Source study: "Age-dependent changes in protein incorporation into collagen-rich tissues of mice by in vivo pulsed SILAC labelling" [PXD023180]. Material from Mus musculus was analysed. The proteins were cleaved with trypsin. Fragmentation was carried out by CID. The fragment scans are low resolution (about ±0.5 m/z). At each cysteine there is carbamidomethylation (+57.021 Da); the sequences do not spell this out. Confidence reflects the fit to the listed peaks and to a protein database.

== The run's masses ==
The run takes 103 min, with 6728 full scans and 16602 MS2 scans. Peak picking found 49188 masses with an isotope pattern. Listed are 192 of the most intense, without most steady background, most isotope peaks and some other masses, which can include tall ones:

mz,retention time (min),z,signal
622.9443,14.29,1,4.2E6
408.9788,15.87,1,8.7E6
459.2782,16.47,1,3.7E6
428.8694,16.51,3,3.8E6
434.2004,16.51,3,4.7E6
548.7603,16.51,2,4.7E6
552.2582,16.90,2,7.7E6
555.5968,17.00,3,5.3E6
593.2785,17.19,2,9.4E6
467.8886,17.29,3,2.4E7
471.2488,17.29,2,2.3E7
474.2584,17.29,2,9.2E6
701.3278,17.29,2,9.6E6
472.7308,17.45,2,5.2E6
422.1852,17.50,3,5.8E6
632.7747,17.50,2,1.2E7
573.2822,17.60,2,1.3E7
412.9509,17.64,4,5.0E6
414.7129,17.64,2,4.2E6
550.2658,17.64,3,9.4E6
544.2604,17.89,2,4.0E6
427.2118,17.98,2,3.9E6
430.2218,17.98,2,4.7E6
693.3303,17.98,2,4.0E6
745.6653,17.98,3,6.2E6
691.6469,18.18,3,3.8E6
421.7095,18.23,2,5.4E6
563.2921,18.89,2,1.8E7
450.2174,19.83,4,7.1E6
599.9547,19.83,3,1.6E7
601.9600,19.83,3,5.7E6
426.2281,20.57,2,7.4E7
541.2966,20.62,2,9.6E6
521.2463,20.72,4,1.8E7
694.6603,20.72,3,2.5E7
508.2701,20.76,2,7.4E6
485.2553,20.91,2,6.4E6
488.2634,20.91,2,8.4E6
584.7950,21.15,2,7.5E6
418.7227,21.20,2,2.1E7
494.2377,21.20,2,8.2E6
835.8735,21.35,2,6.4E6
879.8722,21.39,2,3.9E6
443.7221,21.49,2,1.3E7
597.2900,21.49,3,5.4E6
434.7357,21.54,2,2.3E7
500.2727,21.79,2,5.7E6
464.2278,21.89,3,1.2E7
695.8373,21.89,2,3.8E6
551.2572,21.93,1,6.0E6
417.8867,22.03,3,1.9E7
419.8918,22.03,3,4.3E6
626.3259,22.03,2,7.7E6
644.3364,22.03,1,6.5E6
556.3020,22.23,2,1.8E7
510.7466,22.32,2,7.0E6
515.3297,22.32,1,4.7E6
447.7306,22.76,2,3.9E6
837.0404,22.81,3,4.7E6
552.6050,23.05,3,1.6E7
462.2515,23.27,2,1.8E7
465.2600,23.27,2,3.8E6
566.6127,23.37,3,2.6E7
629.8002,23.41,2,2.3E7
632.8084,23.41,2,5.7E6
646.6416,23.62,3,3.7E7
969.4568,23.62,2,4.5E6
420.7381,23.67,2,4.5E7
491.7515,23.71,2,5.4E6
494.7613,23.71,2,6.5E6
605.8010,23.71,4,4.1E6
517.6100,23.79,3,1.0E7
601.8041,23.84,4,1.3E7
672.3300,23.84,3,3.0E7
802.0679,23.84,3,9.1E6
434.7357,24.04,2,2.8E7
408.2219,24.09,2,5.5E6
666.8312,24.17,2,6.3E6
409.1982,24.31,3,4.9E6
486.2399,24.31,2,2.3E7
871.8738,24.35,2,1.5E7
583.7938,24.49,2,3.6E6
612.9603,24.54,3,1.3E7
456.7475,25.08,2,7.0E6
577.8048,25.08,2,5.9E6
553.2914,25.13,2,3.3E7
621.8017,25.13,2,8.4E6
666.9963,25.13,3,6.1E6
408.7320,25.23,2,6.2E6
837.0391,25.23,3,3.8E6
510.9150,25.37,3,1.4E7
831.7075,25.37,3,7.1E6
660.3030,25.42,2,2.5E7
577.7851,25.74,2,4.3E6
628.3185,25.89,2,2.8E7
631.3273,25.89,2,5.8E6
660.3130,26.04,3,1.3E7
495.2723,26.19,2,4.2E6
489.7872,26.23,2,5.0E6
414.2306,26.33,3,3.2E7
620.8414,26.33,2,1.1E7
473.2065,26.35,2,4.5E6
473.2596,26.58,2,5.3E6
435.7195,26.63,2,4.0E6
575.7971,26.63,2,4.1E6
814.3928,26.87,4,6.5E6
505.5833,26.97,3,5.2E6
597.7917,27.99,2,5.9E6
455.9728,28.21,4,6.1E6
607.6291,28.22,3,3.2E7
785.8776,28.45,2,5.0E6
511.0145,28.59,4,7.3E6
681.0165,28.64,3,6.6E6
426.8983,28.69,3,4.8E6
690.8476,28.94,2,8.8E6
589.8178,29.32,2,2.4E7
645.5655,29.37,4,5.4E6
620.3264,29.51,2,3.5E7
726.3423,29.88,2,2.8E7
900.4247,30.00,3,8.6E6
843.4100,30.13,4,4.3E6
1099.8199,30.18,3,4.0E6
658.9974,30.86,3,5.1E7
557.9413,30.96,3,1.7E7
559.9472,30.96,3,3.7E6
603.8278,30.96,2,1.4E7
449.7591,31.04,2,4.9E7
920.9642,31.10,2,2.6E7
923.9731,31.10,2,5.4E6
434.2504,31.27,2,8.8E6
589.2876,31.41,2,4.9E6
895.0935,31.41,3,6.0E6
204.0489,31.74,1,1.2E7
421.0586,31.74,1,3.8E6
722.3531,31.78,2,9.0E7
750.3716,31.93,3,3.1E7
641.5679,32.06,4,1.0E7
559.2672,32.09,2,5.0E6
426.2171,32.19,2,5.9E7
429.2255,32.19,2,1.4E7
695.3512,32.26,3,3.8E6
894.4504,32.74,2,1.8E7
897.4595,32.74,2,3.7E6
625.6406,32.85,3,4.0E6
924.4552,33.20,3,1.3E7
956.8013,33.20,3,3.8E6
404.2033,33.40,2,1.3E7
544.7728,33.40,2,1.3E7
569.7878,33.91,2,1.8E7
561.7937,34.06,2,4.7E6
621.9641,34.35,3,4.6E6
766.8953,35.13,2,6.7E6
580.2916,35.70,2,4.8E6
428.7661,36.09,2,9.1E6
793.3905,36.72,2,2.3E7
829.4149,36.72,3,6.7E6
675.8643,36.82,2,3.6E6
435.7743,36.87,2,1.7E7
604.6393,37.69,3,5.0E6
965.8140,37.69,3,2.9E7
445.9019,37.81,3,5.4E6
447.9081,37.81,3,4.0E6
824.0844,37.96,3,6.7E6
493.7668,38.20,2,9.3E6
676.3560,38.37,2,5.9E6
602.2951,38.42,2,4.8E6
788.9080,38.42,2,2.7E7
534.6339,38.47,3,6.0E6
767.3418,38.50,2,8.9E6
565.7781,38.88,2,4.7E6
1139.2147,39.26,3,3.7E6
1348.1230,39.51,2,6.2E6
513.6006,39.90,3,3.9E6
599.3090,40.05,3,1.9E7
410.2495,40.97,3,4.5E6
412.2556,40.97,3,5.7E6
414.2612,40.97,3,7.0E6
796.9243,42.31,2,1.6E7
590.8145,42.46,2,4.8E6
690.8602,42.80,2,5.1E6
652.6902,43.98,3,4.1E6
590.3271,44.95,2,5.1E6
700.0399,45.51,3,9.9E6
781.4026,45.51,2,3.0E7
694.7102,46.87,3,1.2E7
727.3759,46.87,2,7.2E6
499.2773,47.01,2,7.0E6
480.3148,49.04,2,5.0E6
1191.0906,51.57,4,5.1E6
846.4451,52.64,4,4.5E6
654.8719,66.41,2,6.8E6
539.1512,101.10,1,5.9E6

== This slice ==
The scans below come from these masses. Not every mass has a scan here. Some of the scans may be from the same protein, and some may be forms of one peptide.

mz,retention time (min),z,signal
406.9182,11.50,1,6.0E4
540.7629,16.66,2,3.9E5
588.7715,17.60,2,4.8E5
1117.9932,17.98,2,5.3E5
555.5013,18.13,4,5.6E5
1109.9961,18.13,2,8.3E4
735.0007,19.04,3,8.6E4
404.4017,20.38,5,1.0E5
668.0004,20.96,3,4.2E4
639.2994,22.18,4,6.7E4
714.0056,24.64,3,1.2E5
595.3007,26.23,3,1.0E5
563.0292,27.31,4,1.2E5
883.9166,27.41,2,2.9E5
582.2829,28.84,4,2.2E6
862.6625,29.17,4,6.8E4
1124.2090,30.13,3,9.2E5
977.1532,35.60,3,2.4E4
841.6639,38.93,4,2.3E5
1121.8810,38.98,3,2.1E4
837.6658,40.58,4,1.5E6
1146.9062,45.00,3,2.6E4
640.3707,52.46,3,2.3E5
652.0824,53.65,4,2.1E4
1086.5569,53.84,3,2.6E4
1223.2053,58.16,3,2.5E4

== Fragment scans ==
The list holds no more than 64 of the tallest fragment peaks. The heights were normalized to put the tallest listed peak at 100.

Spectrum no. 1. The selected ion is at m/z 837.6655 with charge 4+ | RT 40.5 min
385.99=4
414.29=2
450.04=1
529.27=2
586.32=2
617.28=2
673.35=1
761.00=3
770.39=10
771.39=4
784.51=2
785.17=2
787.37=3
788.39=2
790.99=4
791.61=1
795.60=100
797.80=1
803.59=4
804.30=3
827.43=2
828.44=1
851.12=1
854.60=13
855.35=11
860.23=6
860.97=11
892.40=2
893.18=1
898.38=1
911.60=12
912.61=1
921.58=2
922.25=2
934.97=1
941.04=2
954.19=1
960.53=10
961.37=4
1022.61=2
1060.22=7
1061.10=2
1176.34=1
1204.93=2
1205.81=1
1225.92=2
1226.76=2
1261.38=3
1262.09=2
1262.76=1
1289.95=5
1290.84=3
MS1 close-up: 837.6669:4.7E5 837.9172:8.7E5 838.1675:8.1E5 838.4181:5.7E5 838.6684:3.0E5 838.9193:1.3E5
Peptide: GLP[Oxidation]GEFGLP[Oxidation]GPAGPRGERGTP[Oxidation]GESGAAGPSGPIGSR - 30%
Protein: Collagen alpha-2(I) chain (Col1a2, Q01149), if the peptide is right
Assignments: y6 at 586.32, y8 at 770.39, y8(2+) at 385.99, y9 at 827.43, y30(3+) at 911.60, b6 at 617.28, b8 at 787.37, b26(2+) at 1225.92, b28(2+) at 1289.95, y19-H2O(2+) or y19-NH3(2+) at 855.35, y8 isotope at 771.39, b8 isotope at 788.39, y9 isotope at 828.44

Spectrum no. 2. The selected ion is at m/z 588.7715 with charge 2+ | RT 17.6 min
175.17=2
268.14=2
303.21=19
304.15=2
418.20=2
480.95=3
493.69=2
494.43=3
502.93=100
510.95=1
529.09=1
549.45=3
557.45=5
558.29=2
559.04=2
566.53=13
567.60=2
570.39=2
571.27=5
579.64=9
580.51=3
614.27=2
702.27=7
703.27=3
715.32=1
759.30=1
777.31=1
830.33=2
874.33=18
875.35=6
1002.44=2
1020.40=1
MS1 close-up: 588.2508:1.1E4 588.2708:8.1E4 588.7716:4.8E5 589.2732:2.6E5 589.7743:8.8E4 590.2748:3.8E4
Peptide: GDTGNTGRDGAR - 90%
Protein: Collagen alpha-2(I) chain (Col1a2, Q01149)
Assignments: y1 at 175.17, y3 at 303.21, y4 at 418.20, y10(2+) at 502.93, b9 at 874.33, b11 at 1002.44, precursor-H2O(2+) at 579.64, b9 isotope at 875.35

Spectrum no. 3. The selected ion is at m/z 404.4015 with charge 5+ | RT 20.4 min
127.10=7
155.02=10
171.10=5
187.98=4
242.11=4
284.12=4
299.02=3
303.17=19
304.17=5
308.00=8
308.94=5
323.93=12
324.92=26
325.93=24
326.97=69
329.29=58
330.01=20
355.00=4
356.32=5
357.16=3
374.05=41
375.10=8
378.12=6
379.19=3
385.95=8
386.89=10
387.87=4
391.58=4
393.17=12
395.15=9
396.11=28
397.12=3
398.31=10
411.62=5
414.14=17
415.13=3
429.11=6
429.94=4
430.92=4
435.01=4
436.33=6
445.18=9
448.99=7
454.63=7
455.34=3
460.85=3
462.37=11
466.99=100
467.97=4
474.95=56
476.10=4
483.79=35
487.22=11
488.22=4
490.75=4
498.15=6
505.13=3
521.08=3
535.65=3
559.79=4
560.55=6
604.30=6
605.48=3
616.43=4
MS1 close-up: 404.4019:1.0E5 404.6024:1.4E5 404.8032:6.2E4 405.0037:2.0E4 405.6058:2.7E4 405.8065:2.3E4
Peptide: GPSGDP[Oxidation]GKP[Oxidation]GERGHP[Oxidation]GLAGAR - 50%
Protein: Collagen alpha-2(I) chain (Col1a2, Q01149), if the peptide is right
Assignments: y3 at 303.17, y4 at 374.05, y5 at 487.22, y7(2+) at 329.29, b2 at 155.02, b3 at 242.11, b4 at 299.02, b5 at 414.14, b5-H2O at 396.11, y4 isotope at 375.10, b5-H2O isotope at 397.12, b5 isotope at 415.13, y5 isotope at 488.22

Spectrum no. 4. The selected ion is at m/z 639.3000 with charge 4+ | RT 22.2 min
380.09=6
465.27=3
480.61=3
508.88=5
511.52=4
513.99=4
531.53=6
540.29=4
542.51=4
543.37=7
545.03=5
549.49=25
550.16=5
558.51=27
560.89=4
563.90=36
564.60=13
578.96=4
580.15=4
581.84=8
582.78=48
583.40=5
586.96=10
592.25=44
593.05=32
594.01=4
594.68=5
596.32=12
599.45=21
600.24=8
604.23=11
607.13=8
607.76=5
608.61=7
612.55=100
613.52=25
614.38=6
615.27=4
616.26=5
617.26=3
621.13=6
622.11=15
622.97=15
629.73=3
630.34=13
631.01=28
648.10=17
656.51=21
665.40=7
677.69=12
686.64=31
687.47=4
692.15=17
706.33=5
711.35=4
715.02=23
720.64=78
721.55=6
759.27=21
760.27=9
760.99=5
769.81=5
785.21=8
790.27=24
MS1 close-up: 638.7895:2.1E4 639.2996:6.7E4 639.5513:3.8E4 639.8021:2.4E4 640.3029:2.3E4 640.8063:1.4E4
Peptide: GESGNKGEP[Oxidation]GSVGAQGPP[Oxidation]GPSGEEGKR - 35%
Protein: Collagen alpha-2(I) chain (Col1a2, Q01149), if the peptide is right
Assignments: y11(2+) at 563.90, y12(2+) at 592.25, y13(2+) at 656.51, y14(2+) at 692.15, y15(2+) at 720.64, y19(3+) at 599.45, y25(3+) at 790.27, b7 at 630.34, b8 at 759.27, b12(2+) at 558.51, b13(2+) at 586.96, b15(2+) at 686.64, b16(2+) at 715.02, b8 isotope at 760.27

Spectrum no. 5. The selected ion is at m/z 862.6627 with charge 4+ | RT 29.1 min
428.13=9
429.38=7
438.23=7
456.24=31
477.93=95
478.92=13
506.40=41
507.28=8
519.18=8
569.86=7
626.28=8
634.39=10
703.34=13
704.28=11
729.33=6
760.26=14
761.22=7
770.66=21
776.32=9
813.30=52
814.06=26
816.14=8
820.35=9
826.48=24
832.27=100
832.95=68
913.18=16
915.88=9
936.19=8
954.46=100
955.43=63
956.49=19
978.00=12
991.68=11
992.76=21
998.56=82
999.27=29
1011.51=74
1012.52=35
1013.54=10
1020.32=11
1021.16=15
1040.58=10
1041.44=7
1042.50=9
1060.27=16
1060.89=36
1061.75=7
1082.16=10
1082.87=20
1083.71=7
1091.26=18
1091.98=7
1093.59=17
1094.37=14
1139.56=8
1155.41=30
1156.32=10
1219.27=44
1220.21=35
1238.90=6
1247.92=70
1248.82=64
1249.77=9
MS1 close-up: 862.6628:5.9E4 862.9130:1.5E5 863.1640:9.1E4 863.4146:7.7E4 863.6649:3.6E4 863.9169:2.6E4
Peptide: GLVGEP[Oxidation]GPAGSKGESGNKGEP[Oxidation]GSVGAQGPPGPSGEEGK - 40%
Protein: Collagen alpha-2(I) chain (Col1a2, Q01149), if the peptide is right
Assignments: y5 at 519.18, y7 at 703.34, y8 at 760.26, y9(2+) at 429.38, y10 at 954.46, y10(2+) at 477.93, y11 at 1011.51, y11(2+) at 506.40, y12 at 1139.56, y14(2+) at 634.39, y35(3+) at 1060.27, b5 at 456.24, b7 at 626.28, b20(2+) at 913.18, b24(2+) at 1091.26, b26(2+) at 1155.41, b26(3+) at 770.66, b27(2+) at 1219.27, b27(3+) at 813.30, b28(2+) at 1247.92, b28(3+) at 832.27, b31(3+) at 915.88, b5-H2O at 438.23, b9-H2O at 776.32, b24-H2O(2+) or b36(3+) at 1082.16, y8 isotope at 761.22, y10 isotope at 955.43, y11 isotope at 1012.52

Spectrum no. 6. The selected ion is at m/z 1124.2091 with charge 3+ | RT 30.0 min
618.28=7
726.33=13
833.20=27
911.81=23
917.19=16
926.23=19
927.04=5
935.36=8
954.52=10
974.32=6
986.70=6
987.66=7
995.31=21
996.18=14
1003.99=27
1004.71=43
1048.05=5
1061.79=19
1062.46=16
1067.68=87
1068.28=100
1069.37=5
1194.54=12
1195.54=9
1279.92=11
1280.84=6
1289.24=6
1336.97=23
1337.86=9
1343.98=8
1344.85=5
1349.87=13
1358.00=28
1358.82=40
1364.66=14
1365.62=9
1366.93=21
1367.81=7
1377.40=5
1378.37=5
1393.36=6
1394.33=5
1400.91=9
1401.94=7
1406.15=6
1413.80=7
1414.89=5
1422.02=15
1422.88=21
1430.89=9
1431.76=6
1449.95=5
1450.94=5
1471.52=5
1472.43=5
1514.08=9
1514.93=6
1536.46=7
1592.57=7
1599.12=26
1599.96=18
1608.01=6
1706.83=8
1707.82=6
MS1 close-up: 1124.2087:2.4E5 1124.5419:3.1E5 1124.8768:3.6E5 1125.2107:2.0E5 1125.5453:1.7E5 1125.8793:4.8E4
Peptide: GIP[Oxidation]GAVGAP[Oxidation]GPAGASGDRGEAGAAGPSGPAGPRGSP[Oxidation]GER - 30%
Protein: Collagen alpha-2(I) chain (Col1a2, Q01149), if the peptide is right
Assignments: y6 at 618.28, y19(2+) at 833.20, y21(2+) at 926.23, y22(2+) at 1003.99, y23(2+) at 1061.79, y31(2+) at 1366.93, y31(3+) at 911.81, y33(2+) at 1430.89, y33(3+) at 954.52, y37(3+) at 1067.68, b17 at 1364.66, b20 at 1706.83, b33(2+) at 1377.40, b38(2+) at 1599.12, b17 isotope at 1365.62, b20 isotope at 1707.82

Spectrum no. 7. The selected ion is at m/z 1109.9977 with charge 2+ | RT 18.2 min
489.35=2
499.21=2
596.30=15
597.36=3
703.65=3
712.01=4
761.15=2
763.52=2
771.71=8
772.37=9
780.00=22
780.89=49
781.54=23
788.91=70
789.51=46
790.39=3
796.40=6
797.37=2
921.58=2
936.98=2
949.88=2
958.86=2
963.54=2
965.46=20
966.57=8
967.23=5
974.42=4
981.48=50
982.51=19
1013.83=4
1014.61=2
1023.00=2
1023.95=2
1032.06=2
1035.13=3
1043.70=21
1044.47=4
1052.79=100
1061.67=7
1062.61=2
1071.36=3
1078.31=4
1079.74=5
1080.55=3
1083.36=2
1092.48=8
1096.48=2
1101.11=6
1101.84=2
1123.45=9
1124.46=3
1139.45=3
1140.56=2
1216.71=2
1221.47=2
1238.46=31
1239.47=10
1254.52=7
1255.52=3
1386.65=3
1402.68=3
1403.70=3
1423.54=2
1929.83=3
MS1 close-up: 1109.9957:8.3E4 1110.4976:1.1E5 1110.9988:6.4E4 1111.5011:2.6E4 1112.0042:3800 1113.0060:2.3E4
Peptide: no peptide assigned

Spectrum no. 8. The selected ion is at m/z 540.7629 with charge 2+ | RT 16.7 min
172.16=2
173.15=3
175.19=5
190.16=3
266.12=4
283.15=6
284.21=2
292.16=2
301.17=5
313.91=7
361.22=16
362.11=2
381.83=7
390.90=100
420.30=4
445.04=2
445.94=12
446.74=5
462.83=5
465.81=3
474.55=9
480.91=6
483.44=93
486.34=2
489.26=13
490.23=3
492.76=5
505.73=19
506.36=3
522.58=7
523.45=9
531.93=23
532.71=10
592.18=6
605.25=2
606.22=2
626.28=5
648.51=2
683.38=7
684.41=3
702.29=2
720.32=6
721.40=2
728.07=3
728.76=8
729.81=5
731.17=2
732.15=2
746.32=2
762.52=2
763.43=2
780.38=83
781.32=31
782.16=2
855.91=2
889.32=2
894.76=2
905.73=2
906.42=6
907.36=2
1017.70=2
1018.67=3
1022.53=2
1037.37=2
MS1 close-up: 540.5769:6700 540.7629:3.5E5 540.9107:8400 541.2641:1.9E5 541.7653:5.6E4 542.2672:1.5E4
Peptide: DGQPGHKGER - 99%
Protein: Collagen alpha-2(I) chain (Col1a2, Q01149)
Assignments: y1 at 175.19, y3 at 361.22, y4 at 489.26, y5 at 626.28, y6 at 683.38, y7 at 780.38, y7(2+) at 390.90, y9(2+) at 483.44, b2 at 173.15, b3 at 301.17, b6 at 592.18, b7 at 720.32, b9 at 906.42, y8-H2O(2+) at 445.94, b3-H2O at 283.15, b7-H2O at 702.29, precursor-H2O(2+) at 531.93, y3 isotope at 362.11, y4 isotope at 490.23, y6 isotope at 684.41, b7 isotope at 721.40, y7 isotope at 781.32, b9 isotope at 907.36

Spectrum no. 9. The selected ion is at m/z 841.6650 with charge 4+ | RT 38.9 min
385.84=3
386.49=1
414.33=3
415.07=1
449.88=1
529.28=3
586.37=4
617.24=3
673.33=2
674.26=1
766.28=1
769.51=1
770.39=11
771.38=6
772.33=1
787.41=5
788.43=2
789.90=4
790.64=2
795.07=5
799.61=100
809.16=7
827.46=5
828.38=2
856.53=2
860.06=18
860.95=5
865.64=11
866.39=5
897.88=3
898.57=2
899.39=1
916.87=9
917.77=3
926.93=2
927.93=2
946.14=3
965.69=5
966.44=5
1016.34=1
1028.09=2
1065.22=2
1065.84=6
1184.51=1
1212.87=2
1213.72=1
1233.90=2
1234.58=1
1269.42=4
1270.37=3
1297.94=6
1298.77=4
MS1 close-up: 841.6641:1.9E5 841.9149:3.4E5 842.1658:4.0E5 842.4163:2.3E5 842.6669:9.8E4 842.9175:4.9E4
Peptide: GLP[Oxidation]GEFGLP[Oxidation]GP[Oxidation]AGPRGERGTP[Oxidation]GESGAAGPSGPIGSR - 20% or GLP[Oxidation]GEFGLP[Oxidation]GPAGP[Oxidation]RGERGTP[Oxidation]GESGAAGPSGPIGSR - 20%
Protein: Collagen alpha-2(I) chain (Col1a2, Q01149), if the peptide is right
Assignments (top candidate): y5 at 529.28, y6 at 586.37, y8 at 770.39, y8(2+) at 385.84, y9 at 827.46, y10 at 898.57, y28(3+) at 860.06, b6 at 617.24, b8 at 787.41, b28(3+) at 865.64, y30(3+) or b19-H2O(2+) at 916.87, y8 isotope at 771.38, b8 isotope at 788.43, y9 isotope at 828.38, y10 isotope at 899.39

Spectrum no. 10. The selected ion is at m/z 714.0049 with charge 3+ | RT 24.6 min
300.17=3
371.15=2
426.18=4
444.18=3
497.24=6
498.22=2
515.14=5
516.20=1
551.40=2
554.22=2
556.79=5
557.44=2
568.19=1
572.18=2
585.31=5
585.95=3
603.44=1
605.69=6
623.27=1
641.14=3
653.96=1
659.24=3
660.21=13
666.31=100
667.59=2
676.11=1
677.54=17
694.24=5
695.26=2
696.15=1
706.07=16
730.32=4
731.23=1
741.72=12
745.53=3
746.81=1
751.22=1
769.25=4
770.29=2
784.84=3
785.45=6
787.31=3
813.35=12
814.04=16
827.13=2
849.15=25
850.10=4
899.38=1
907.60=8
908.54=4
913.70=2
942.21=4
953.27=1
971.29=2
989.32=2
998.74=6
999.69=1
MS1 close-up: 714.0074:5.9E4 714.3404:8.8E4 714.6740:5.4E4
Peptide: GSP[Oxidation]GEAGSAGP[Oxidation]AGPP[Oxidation]GLRGSP[Oxidation]GSR - 60% or GSP[Oxidation]GEAGSAGP[Oxidation]AGP[Oxidation]PGLRGSP[Oxidation]GSR - 5% or GSP[Oxidation]GEAGSAGP[Oxidation]AGP[Oxidation]P[Oxidation]GLRGSPGSR - 5%
Protein: Collagen alpha-2(I) chain (Col1a2, Q01149), if the peptide is right
Assignments (top candidate): y11(2+) at 556.79, y12(2+) at 585.31, y14(2+) at 677.54, y15(2+) at 706.07, y16(2+) at 741.72, y17(2+) at 784.84, y18(2+) at 813.35, y19(2+) at 849.15, y20(2+) at 913.70, y21(2+) at 942.21, y22(3+) at 666.31, b5 at 444.18, b6 at 515.14, b8 at 659.24, b9 at 730.32, b10 at 787.31, y22-H2O(3+) at 660.21, b5-H2O at 426.18, b6-H2O at 497.24, b10-H2O at 769.25, b6-H2O isotope at 498.22, b6 isotope at 516.20, b9 isotope at 731.23, b10-H2O isotope at 770.29

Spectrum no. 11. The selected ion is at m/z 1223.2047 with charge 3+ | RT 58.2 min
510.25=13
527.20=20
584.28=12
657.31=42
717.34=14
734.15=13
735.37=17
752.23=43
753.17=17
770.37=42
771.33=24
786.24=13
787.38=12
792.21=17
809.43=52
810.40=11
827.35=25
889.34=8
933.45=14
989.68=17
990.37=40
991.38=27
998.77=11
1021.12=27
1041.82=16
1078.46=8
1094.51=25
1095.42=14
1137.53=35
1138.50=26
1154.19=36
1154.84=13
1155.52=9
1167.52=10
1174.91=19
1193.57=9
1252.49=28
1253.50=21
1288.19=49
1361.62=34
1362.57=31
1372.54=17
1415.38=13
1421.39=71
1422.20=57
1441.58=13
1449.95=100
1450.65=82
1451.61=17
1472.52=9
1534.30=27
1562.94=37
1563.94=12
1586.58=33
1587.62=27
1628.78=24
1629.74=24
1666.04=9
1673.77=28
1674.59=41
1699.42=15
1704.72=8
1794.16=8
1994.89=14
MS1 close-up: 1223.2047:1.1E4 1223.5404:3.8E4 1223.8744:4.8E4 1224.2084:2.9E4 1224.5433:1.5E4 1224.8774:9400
Peptide: GSQGSQGPAGPP[Oxidation]GPP[Oxidation]GPP[Oxidation]GPP[Oxidation]GVSGGGYDFGFEGDFYR - 30%
Protein: Collagen alpha-2(I) chain (Col1a2, Q01149), if the peptide is right
Assignments: y5 at 657.31, y6 at 786.24, y7 at 933.45, y8 at 990.37, y9 at 1137.53, y10 at 1252.49, y12 at 1472.52, y14 at 1586.58, y15 at 1673.77, y22(2+) at 1154.19, y27(2+) at 1372.54, y28(2+) at 1421.39, y29(2+) at 1449.95, b9 at 770.37, b10 at 827.35, b13 at 1094.51, b16 at 1361.62, b19 at 1628.78, b23 at 1994.89, b24(2+) at 1041.82, b36(2+) at 1666.04, b6-H2O at 527.20, b7-H2O at 584.28, b10-H2O at 809.43, b32(2+) or b17-NH3 at 1441.58, b9 isotope at 771.33, y8 isotope at 991.38, b13 isotope at 1095.42, y9 isotope at 1138.50, y10 isotope at 1253.50, b16 isotope at 1362.57, y14 isotope at 1587.62, b19 isotope at 1629.74

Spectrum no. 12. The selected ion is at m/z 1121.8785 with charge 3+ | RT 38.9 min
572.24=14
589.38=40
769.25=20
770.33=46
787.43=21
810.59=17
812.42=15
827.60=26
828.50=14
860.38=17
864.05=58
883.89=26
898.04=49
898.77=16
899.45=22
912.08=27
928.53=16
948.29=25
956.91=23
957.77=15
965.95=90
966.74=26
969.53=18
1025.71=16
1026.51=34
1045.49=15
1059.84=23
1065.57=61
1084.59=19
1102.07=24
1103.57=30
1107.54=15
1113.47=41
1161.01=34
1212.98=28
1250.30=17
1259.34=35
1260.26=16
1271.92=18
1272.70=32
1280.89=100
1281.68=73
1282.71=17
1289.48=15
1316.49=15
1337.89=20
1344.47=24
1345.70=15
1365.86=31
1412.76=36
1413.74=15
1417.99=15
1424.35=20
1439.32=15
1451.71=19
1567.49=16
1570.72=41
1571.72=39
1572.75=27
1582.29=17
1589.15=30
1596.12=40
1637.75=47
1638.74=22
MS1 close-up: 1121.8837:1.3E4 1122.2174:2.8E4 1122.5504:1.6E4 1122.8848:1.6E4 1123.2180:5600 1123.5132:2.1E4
Peptide: GLP[Oxidation]GEFGLP[Oxidation]GPAGP[Oxidation]RGERGTP[Oxidation]GESGAAGPSGPIGSR - 20% or GLP[Oxidation]GEFGLP[Oxidation]GP[Oxidation]AGPRGERGTP[Oxidation]GESGAAGPSGPIGSR - 15%
Protein: Collagen alpha-2(I) chain (Col1a2, Q01149), if the peptide is right
Assignments (top candidate): y8 at 770.33, y9 at 827.60, y11 at 969.53, y12 at 1026.51, y13 at 1113.47, y16 at 1412.76, y18 at 1570.72, y19(2+) at 864.05, y20(2+) at 928.53, y21(2+) at 956.91, y34(3+) at 1065.57, b8 at 787.43, b15 at 1451.71, b17 at 1637.75, b31(2+) at 1417.99, b8-H2O at 769.25, b12-H2O at 1107.54, y9 isotope at 828.50, y16 isotope at 1413.74, y18 isotope at 1571.72, b17 isotope at 1638.74

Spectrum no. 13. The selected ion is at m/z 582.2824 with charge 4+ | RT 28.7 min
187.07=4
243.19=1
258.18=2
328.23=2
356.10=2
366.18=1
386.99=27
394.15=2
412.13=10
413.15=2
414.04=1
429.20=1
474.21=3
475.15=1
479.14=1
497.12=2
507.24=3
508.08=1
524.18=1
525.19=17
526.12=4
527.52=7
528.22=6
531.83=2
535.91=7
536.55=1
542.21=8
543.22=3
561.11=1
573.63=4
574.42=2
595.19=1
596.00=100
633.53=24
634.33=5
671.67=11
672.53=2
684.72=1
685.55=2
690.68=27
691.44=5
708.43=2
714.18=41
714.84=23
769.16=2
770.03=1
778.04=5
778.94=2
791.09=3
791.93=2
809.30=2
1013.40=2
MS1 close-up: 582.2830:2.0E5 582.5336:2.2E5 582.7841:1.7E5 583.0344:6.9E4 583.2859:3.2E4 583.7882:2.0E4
Peptide: GEAGNIGFP[Oxidation]GPKGPSGDP[Oxidation]GKP[Oxidation]GER - 35%
Protein: Collagen alpha-2(I) chain (Col1a2, Q01149), if the peptide is right
Assignments: y4 at 474.21, y7(2+) at 386.99, y16(2+) at 791.09, y18(3+) at 596.00, y19(3+) at 633.53, y20(3+) at 671.67, y21(3+) at 690.68, y22(3+) at 714.18, b2 at 187.07, b3 at 258.18, b6 at 542.21, b17(2+) at 778.04, b5-NH3 at 412.13, b6-NH3 at 525.19, b5-NH3 isotope at 413.15, y4 isotope at 475.15, b6-NH3 isotope at 526.12, b6 isotope at 543.22

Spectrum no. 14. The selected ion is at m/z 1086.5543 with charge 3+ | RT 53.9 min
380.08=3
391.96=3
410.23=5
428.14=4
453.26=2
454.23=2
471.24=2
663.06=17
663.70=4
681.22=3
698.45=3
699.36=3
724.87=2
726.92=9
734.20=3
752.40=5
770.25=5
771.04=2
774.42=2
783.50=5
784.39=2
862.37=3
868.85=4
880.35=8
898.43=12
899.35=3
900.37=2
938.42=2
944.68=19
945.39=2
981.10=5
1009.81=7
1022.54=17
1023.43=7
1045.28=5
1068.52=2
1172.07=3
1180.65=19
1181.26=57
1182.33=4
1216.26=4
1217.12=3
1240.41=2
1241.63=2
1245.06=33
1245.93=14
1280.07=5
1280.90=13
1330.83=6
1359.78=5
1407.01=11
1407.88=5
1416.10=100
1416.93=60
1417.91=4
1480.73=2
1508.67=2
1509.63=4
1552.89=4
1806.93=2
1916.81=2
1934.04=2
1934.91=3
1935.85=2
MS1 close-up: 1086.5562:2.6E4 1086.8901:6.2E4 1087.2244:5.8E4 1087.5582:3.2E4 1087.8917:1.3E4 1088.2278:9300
Peptide: GPSGEP[Oxidation]GTAGAP[Oxidation]GTAGPQGLLGAPGILGLP[Oxidation]GSRGER - 55% or GPSGEP[Oxidation]GTAGAP[Oxidation]GTAGPQGLLGAP[Oxidation]GILGLPGSRGER - 15%
Protein: Collagen alpha-2(I) chain (Col1a2, Q01149), if the peptide is right
Assignments (top candidate): y7 at 774.42, y9 at 944.68, y13(2+) at 663.06, y15(2+) at 726.92, y16(2+) at 783.50, y18(2+) at 868.85, y20(2+) at 981.10, y21(2+) at 1009.81, y22(2+) at 1045.28, y25(2+) at 1180.65, y26(2+) at 1216.26, y27(2+) at 1245.06, y28(2+) at 1280.07, y29(2+) at 1330.83, y31(2+) at 1416.10, y33(2+) at 1508.67, b5 at 428.14, b8 at 699.36, b9 at 770.25, b11 at 898.43, b13 at 1068.52, b15 at 1240.41, b23 at 1934.04, y31-H2O(2+) at 1407.01, b5-H2O at 410.23, b8-H2O at 681.22, b9-H2O at 752.40, b11-H2O at 880.35, b11 isotope at 899.35, b23 isotope at 1934.91

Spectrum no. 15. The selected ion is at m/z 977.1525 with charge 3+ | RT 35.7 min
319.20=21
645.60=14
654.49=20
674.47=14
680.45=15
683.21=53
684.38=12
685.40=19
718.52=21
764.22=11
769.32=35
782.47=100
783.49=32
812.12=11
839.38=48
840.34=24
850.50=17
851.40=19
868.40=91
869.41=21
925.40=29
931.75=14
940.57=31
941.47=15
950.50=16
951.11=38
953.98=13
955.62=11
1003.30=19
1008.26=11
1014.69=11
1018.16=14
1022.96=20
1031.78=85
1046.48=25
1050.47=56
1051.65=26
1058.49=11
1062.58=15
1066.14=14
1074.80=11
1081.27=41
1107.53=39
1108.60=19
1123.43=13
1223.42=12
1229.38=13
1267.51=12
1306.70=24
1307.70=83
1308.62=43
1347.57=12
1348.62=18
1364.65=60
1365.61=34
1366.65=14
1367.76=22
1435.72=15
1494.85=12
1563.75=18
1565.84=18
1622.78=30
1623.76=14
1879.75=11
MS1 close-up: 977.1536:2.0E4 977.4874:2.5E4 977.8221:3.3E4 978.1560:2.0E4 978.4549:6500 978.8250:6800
Peptide: unidentified

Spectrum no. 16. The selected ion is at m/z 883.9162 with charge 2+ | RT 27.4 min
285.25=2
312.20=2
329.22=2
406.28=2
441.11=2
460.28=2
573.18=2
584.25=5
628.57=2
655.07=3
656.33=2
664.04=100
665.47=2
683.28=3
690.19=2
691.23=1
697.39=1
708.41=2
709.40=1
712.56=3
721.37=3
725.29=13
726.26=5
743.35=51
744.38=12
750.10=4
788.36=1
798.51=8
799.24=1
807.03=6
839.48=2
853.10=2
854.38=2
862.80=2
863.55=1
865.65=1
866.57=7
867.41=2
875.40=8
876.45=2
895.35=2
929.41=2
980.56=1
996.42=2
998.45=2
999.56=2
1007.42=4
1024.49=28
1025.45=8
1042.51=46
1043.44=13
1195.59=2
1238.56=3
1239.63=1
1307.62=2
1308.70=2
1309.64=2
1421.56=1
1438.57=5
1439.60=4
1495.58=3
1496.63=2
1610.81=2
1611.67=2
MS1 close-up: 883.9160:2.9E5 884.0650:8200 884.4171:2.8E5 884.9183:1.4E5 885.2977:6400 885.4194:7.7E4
Peptide: GPNGDAGRP[Oxidation]GEP[Oxidation]GLMGPR - 75%
Protein: Collagen alpha-2(I) chain (Col1a2, Q01149), if the peptide is right
Assignments: y4 at 460.28, y7 at 743.35, y9 at 929.41, y10 at 1042.51, y13(2+) at 664.04, y14(2+) at 721.37, y15(2+) at 750.10, y16(2+) at 807.03, b8 at 725.29, b10 at 895.35, b14 at 1307.62, b15 at 1438.57, b16 at 1495.58, y3-NH3 at 312.20, y12-NH3 at 1238.56, b8-NH3 at 708.41, b11-NH3 at 1007.42, a11 at 996.42, b11 or y10-H2O at 1024.49, y7 isotope at 744.38, y10 isotope at 1043.44, y12-NH3 isotope at 1239.63, b15 isotope at 1439.60, b16 isotope at 1496.63

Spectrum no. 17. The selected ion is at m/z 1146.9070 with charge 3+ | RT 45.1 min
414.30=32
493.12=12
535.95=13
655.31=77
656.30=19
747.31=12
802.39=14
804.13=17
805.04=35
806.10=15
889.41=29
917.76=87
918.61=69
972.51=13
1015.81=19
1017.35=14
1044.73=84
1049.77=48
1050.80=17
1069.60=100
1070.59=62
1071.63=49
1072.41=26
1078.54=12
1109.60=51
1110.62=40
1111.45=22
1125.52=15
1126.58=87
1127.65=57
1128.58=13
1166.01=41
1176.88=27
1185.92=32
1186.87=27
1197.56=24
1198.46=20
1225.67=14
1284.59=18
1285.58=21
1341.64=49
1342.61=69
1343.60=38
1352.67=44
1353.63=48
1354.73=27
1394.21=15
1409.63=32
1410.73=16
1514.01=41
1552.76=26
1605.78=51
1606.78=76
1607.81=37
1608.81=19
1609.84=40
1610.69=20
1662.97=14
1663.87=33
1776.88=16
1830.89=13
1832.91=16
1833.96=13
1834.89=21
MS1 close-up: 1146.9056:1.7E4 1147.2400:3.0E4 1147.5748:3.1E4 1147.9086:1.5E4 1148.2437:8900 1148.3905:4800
Peptide: VGAP[Oxidation]GPAGARGSDGSVGPVGPAGPIGSAGPP[Oxidation]GFP[Oxidation]GAP[Oxidation]GPK - 35%
Protein: Collagen alpha-2(I) chain (Col1a2, Q01149), if the peptide is right
Assignments: y4 at 414.30, y7 at 655.31, y8 at 802.39, y10 at 972.51, y11 at 1069.60, y12 at 1126.58, y13 at 1197.56, y14 at 1284.59, y15 at 1341.64, y18 at 1608.81, y18(2+) at 805.04, y20 at 1776.88, y21(2+) at 917.76, y23(2+) at 1015.81, y27(2+) at 1166.01, y37(2+) at 1606.78, b13 at 1109.60, b16 at 1352.67, b17 at 1409.63, b19 at 1605.78, b22 at 1830.89, b25(2+) at 1049.77, b26(2+) at 1078.54, b29(2+) at 1185.92, b29-H2O(2+) at 1176.88, b11-H2O or y20(2+) at 889.41, y7 isotope at 656.30, y11 isotope at 1070.59, b13 isotope at 1110.62, y12 isotope at 1127.65, y13 isotope at 1198.46, b17 isotope at 1410.73

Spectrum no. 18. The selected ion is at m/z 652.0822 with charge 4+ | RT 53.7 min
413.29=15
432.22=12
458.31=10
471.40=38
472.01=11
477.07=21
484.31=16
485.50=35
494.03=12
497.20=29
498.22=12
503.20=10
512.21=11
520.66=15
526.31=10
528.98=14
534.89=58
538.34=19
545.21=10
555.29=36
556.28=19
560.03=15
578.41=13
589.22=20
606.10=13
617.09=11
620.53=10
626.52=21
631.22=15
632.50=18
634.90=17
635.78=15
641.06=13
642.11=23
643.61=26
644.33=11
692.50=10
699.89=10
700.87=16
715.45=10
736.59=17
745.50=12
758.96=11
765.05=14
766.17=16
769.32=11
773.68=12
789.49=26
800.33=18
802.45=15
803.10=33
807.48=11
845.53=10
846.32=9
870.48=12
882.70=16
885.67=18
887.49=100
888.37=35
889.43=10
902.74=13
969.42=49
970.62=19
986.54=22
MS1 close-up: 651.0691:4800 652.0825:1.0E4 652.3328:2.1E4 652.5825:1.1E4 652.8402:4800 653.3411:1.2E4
Peptide: unidentified

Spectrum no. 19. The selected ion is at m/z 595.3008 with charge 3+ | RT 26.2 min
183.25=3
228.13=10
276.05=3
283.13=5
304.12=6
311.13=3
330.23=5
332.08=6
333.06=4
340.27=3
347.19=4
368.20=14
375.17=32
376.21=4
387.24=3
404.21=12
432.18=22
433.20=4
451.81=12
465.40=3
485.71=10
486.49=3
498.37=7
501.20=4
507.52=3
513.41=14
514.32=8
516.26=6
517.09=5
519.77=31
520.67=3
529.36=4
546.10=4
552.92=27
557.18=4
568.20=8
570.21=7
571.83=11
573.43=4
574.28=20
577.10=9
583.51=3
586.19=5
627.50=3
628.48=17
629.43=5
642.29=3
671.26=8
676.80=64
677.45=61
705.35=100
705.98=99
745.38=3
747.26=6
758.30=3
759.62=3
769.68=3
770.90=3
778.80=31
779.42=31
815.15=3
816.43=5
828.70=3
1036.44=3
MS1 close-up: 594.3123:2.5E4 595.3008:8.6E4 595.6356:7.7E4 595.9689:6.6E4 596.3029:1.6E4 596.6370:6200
Peptide: AGVM[Oxidation]GPP[Oxidation]GNRGSTGPAGIR - 90%
Protein: Collagen alpha-2(I) chain (Col1a2, Q01149)
Assignments: y5 at 513.41, y6 at 570.21, y8 at 758.30, y13(2+) at 628.48, y14(2+) at 676.80, y14(3+) at 451.81, y15(2+) at 705.35, y16(2+) at 778.80, y16(3+) at 519.77, y17(3+) at 552.92, b3 at 228.13, b4 at 375.17, b5 at 432.18, b6 at 529.36, b7 at 642.29, b10(2+) at 485.71, a5 at 404.21, y12(2+) or y18(3+) at 571.83, b4 isotope at 376.21, b5 isotope at 433.20

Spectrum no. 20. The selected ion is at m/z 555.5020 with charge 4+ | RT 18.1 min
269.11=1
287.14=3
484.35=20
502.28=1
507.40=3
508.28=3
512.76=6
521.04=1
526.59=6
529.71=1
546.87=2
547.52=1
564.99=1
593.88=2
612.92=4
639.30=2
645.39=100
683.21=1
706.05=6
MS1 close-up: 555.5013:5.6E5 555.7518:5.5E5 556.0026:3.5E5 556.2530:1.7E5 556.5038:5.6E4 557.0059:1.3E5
Peptide: DGNP[Oxidation]GSDGPPGRDGQP[Oxidation]GHKGER - 10% or DGNP[Oxidation]GSDGPP[Oxidation]GRDGQPGHKGER - 10% or DGNPGSDGPP[Oxidation]GRDGQP[Oxidation]GHKGER - 10%
Protein: Collagen alpha-2(I) chain (Col1a2, Q01149), if the peptide is right
Assignments (top candidate): y19(3+) at 645.39, b11(2+) at 484.35

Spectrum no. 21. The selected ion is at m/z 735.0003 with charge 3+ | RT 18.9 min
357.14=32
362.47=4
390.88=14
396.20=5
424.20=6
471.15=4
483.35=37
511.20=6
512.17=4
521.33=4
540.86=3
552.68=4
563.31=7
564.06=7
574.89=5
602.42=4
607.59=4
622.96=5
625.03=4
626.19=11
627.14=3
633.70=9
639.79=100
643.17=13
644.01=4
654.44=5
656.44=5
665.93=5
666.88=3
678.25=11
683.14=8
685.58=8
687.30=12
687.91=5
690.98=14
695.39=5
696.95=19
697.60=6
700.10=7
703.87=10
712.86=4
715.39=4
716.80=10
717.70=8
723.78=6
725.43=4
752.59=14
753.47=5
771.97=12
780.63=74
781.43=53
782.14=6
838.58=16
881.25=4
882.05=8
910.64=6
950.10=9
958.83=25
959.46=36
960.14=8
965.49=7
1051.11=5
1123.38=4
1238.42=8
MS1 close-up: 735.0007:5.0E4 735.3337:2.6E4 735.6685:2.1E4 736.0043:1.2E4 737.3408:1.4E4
Relative to scan 8, the neutral mass is about 1122.47 Da heavier. Shared peaks include that scan's y5, y7(2+) and y9(2+).
Peptide: DGNPGSDGPP[Oxidation]GRDGQPGHKGER - 60%
Protein: Collagen alpha-2(I) chain (Col1a2, Q01149), if the peptide is right
Assignments: y5 at 626.19, y7(2+) at 390.88, y9 at 965.49, y9(2+) at 483.35, y14(2+) at 752.59, y16(2+) at 838.58, y17(2+) at 882.05, y19(2+) at 958.83, y19(3+) at 639.79, y21(3+) at 696.95, b7 at 643.17, b8 at 700.10, b12 at 1123.38, b13 at 1238.42, y4-H2O at 471.15, y15-H2O(2+) at 771.97, b6-NH3 at 511.20, y19-H2O(2+) or b20(2+) at 950.10, y5 isotope at 627.14, b7 isotope at 644.01

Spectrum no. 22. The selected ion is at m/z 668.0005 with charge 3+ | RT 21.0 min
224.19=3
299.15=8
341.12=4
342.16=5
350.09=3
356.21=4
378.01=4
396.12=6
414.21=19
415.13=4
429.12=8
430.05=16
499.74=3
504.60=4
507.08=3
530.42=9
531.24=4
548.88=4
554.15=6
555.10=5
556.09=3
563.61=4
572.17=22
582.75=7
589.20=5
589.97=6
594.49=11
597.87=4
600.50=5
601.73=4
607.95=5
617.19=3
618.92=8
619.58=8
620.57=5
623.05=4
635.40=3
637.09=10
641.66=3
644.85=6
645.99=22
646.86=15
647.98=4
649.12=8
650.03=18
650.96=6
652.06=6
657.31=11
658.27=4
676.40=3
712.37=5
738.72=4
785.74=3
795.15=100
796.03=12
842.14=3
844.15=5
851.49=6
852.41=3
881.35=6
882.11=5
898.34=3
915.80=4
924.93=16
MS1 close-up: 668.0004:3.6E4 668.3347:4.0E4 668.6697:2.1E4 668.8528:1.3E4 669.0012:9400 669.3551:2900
Peptide: GPSGDP[Oxidation]GKPGERGHP[Oxidation]GLAGAR - 30% or GPSGDP[Oxidation]GKP[Oxidation]GERGHPGLAGAR - 5%
Protein: Collagen alpha-2(I) chain (Col1a2, Q01149), if the peptide is right
Assignments (top candidate): y7 at 657.31, y9 at 851.49, y13(2+) at 645.99, y16(2+) at 795.15, y16(3+) at 530.42, y19(2+) at 924.93, y20(3+) at 649.12, b4 at 299.15, b5 at 414.21, b8 at 712.37, y13-H2O(2+) at 637.09, b5 isotope at 415.13, y7 isotope at 658.27

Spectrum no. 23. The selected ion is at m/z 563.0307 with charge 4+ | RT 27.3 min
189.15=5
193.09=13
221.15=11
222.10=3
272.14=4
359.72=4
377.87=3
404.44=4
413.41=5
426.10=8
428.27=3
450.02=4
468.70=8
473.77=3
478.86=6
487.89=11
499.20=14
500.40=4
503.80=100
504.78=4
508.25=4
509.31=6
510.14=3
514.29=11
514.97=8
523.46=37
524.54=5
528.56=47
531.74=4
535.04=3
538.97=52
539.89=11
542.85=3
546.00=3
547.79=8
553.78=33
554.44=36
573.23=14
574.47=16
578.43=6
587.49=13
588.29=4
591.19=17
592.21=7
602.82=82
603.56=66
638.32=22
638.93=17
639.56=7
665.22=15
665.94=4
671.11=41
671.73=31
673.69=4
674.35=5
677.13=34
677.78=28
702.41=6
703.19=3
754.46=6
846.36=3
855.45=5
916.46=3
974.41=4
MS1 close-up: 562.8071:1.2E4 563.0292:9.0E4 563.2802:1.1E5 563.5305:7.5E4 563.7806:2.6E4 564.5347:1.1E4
Peptide: GYP[Oxidation]GSIGPTGAAGAP[Oxidation]GPHGSVGPAGK - 35%
Protein: Collagen alpha-2(I) chain (Col1a2, Q01149), if the peptide is right
Assignments: y6 at 528.56, y12(2+) at 538.97, y13(2+) at 574.47, y14(2+) at 602.82, y15(2+) at 638.32, y17(2+) at 702.41, y20(3+) at 553.78, y24(3+) at 677.13, b2 at 221.15, b6 at 591.19, b9 at 846.36, b11 at 974.41, b11(2+) at 487.89, b12(2+) at 523.46, b14(2+) at 587.49, b6-H2O at 573.23, a2 at 193.09, y16-H2O(2+) or y16-NH3(2+) at 665.22, b6 isotope at 592.21

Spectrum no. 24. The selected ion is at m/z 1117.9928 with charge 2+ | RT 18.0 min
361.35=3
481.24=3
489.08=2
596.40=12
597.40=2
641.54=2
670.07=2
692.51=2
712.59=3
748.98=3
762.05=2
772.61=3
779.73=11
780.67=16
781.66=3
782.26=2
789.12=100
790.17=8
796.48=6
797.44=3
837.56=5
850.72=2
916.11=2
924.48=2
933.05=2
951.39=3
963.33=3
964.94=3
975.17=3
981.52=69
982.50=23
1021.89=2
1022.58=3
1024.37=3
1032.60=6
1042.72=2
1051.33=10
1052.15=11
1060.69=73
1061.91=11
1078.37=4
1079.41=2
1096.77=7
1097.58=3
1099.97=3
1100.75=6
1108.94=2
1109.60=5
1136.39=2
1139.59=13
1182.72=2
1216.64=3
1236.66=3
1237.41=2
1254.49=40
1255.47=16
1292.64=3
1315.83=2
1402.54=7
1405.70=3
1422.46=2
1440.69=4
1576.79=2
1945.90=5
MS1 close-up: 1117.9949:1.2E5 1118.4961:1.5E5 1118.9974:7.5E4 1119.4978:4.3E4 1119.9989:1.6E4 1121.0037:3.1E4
Peptide: DGNP[Oxidation]GSDGPP[Oxidation]GRDGQP[Oxidation]GHKGER - 35%
Protein: Collagen alpha-2(I) chain (Col1a2, Q01149), if the peptide is right
Assignments: y3 at 361.35, y8 at 924.48, y9 at 981.52, y10 at 1096.77, y15(2+) at 789.12, y19(2+) at 975.17, y21(2+) at 1060.69, b12 at 1139.59, b13 at 1254.49, y12-NH3 at 1292.64, y13-NH3 at 1405.70, y16-H2O(2+) at 837.56, b13-H2O at 1236.66, b13-NH3 at 1237.41, y9 isotope at 982.50, y10 isotope at 1097.58, b13 isotope at 1255.47

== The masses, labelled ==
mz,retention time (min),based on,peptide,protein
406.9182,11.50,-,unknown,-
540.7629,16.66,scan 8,DGQPGHKGER,Col1a2
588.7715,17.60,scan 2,GDTGNTGRDGAR,Col1a2
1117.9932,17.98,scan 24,DGNP[Oxidation]GSDGPP[Oxidation]GRDGQP[Oxidation]GHKGER (only a guess),"Col1a2, if the peptide is right"
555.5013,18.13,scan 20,DGNP[Oxidation]GSDGPPGRDGQP[Oxidation]GHKGER (only a guess),"Col1a2, if the peptide is right"
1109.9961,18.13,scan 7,unknown,-
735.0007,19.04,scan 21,DGNPGSDGPP[Oxidation]GRDGQPGHKGER (uncertain),"Col1a2, if the peptide is right"
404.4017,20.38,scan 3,GPSGDP[Oxidation]GKP[Oxidation]GERGHP[Oxidation]GLAGAR (only a guess),"Col1a2, if the peptide is right"
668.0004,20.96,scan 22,GPSGDP[Oxidation]GKPGERGHP[Oxidation]GLAGAR (only a guess),"Col1a2, if the peptide is right"
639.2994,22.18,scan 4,GESGNKGEP[Oxidation]GSVGAQGPP[Oxidation]GPSGEEGKR (only a guess),"Col1a2, if the peptide is right"
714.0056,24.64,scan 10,GSP[Oxidation]GEAGSAGP[Oxidation]AGPP[Oxidation]GLRGSP[Oxidation]GSR (uncertain),"Col1a2, if the peptide is right"
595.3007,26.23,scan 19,AGVM[Oxidation]GPP[Oxidation]GNRGSTGPAGIR,Col1a2
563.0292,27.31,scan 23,GYP[Oxidation]GSIGPTGAAGAP[Oxidation]GPHGSVGPAGK (only a guess),"Col1a2, if the peptide is right"
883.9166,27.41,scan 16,GPNGDAGRP[Oxidation]GEP[Oxidation]GLMGPR (uncertain),"Col1a2, if the peptide is right"
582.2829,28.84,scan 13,GEAGNIGFP[Oxidation]GPKGPSGDP[Oxidation]GKP[Oxidation]GER (only a guess),"Col1a2, if the peptide is right"
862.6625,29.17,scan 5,GLVGEP[Oxidation]GPAGSKGESGNKGEP[Oxidation]GSVGAQGPPGPSGEEGK (only a guess),"Col1a2, if the peptide is right"
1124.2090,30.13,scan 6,GIP[Oxidation]GAVGAP[Oxidation]GPAGASGDRGEAGAAGPSGPAGPRGSP[Oxidation]GER (only a guess),"Col1a2, if the peptide is right"
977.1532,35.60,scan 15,unknown,-
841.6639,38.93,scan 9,GLP[Oxidation]GEFGLP[Oxidation]GP[Oxidation]AGPRGERGTP[Oxidation]GESGAAGPSGPIGSR (only a guess),"Col1a2, if the peptide is right"
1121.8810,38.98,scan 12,GLP[Oxidation]GEFGLP[Oxidation]GPAGP[Oxidation]RGERGTP[Oxidation]GESGAAGPSGPIGSR (only a guess),"Col1a2, if the peptide is right"
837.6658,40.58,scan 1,GLP[Oxidation]GEFGLP[Oxidation]GPAGPRGERGTP[Oxidation]GESGAAGPSGPIGSR (only a guess),"Col1a2, if the peptide is right"
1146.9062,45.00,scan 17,VGAP[Oxidation]GPAGARGSDGSVGPVGPAGPIGSAGPP[Oxidation]GFP[Oxidation]GAP[Oxidation]GPK (only a guess),"Col1a2, if the peptide is right"
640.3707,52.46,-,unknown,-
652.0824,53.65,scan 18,unknown,-
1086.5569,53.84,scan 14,GPSGEP[Oxidation]GTAGAP[Oxidation]GTAGPQGLLGAPGILGLP[Oxidation]GSRGER (uncertain),"Col1a2, if the peptide is right"
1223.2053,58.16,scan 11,GSQGSQGPAGPP[Oxidation]GPP[Oxidation]GPP[Oxidation]GPP[Oxidation]GVSGGGYDFGFEGDFYR (only a guess),"Col1a2, if the peptide is right"

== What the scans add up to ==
- Scans 2, 8 and 19: 3 peptides of Collagen alpha-2(I) chain (Col1a2, Q01149). These scans cover residues 420-438, 670-681 and 945-954 of its 1372 residues. Scans 1, 3, 4, 5, 6, 9, 10, 11, 12, 13, 14, 16, 17, 20, 21, 22, 23 and 24 may belong here too.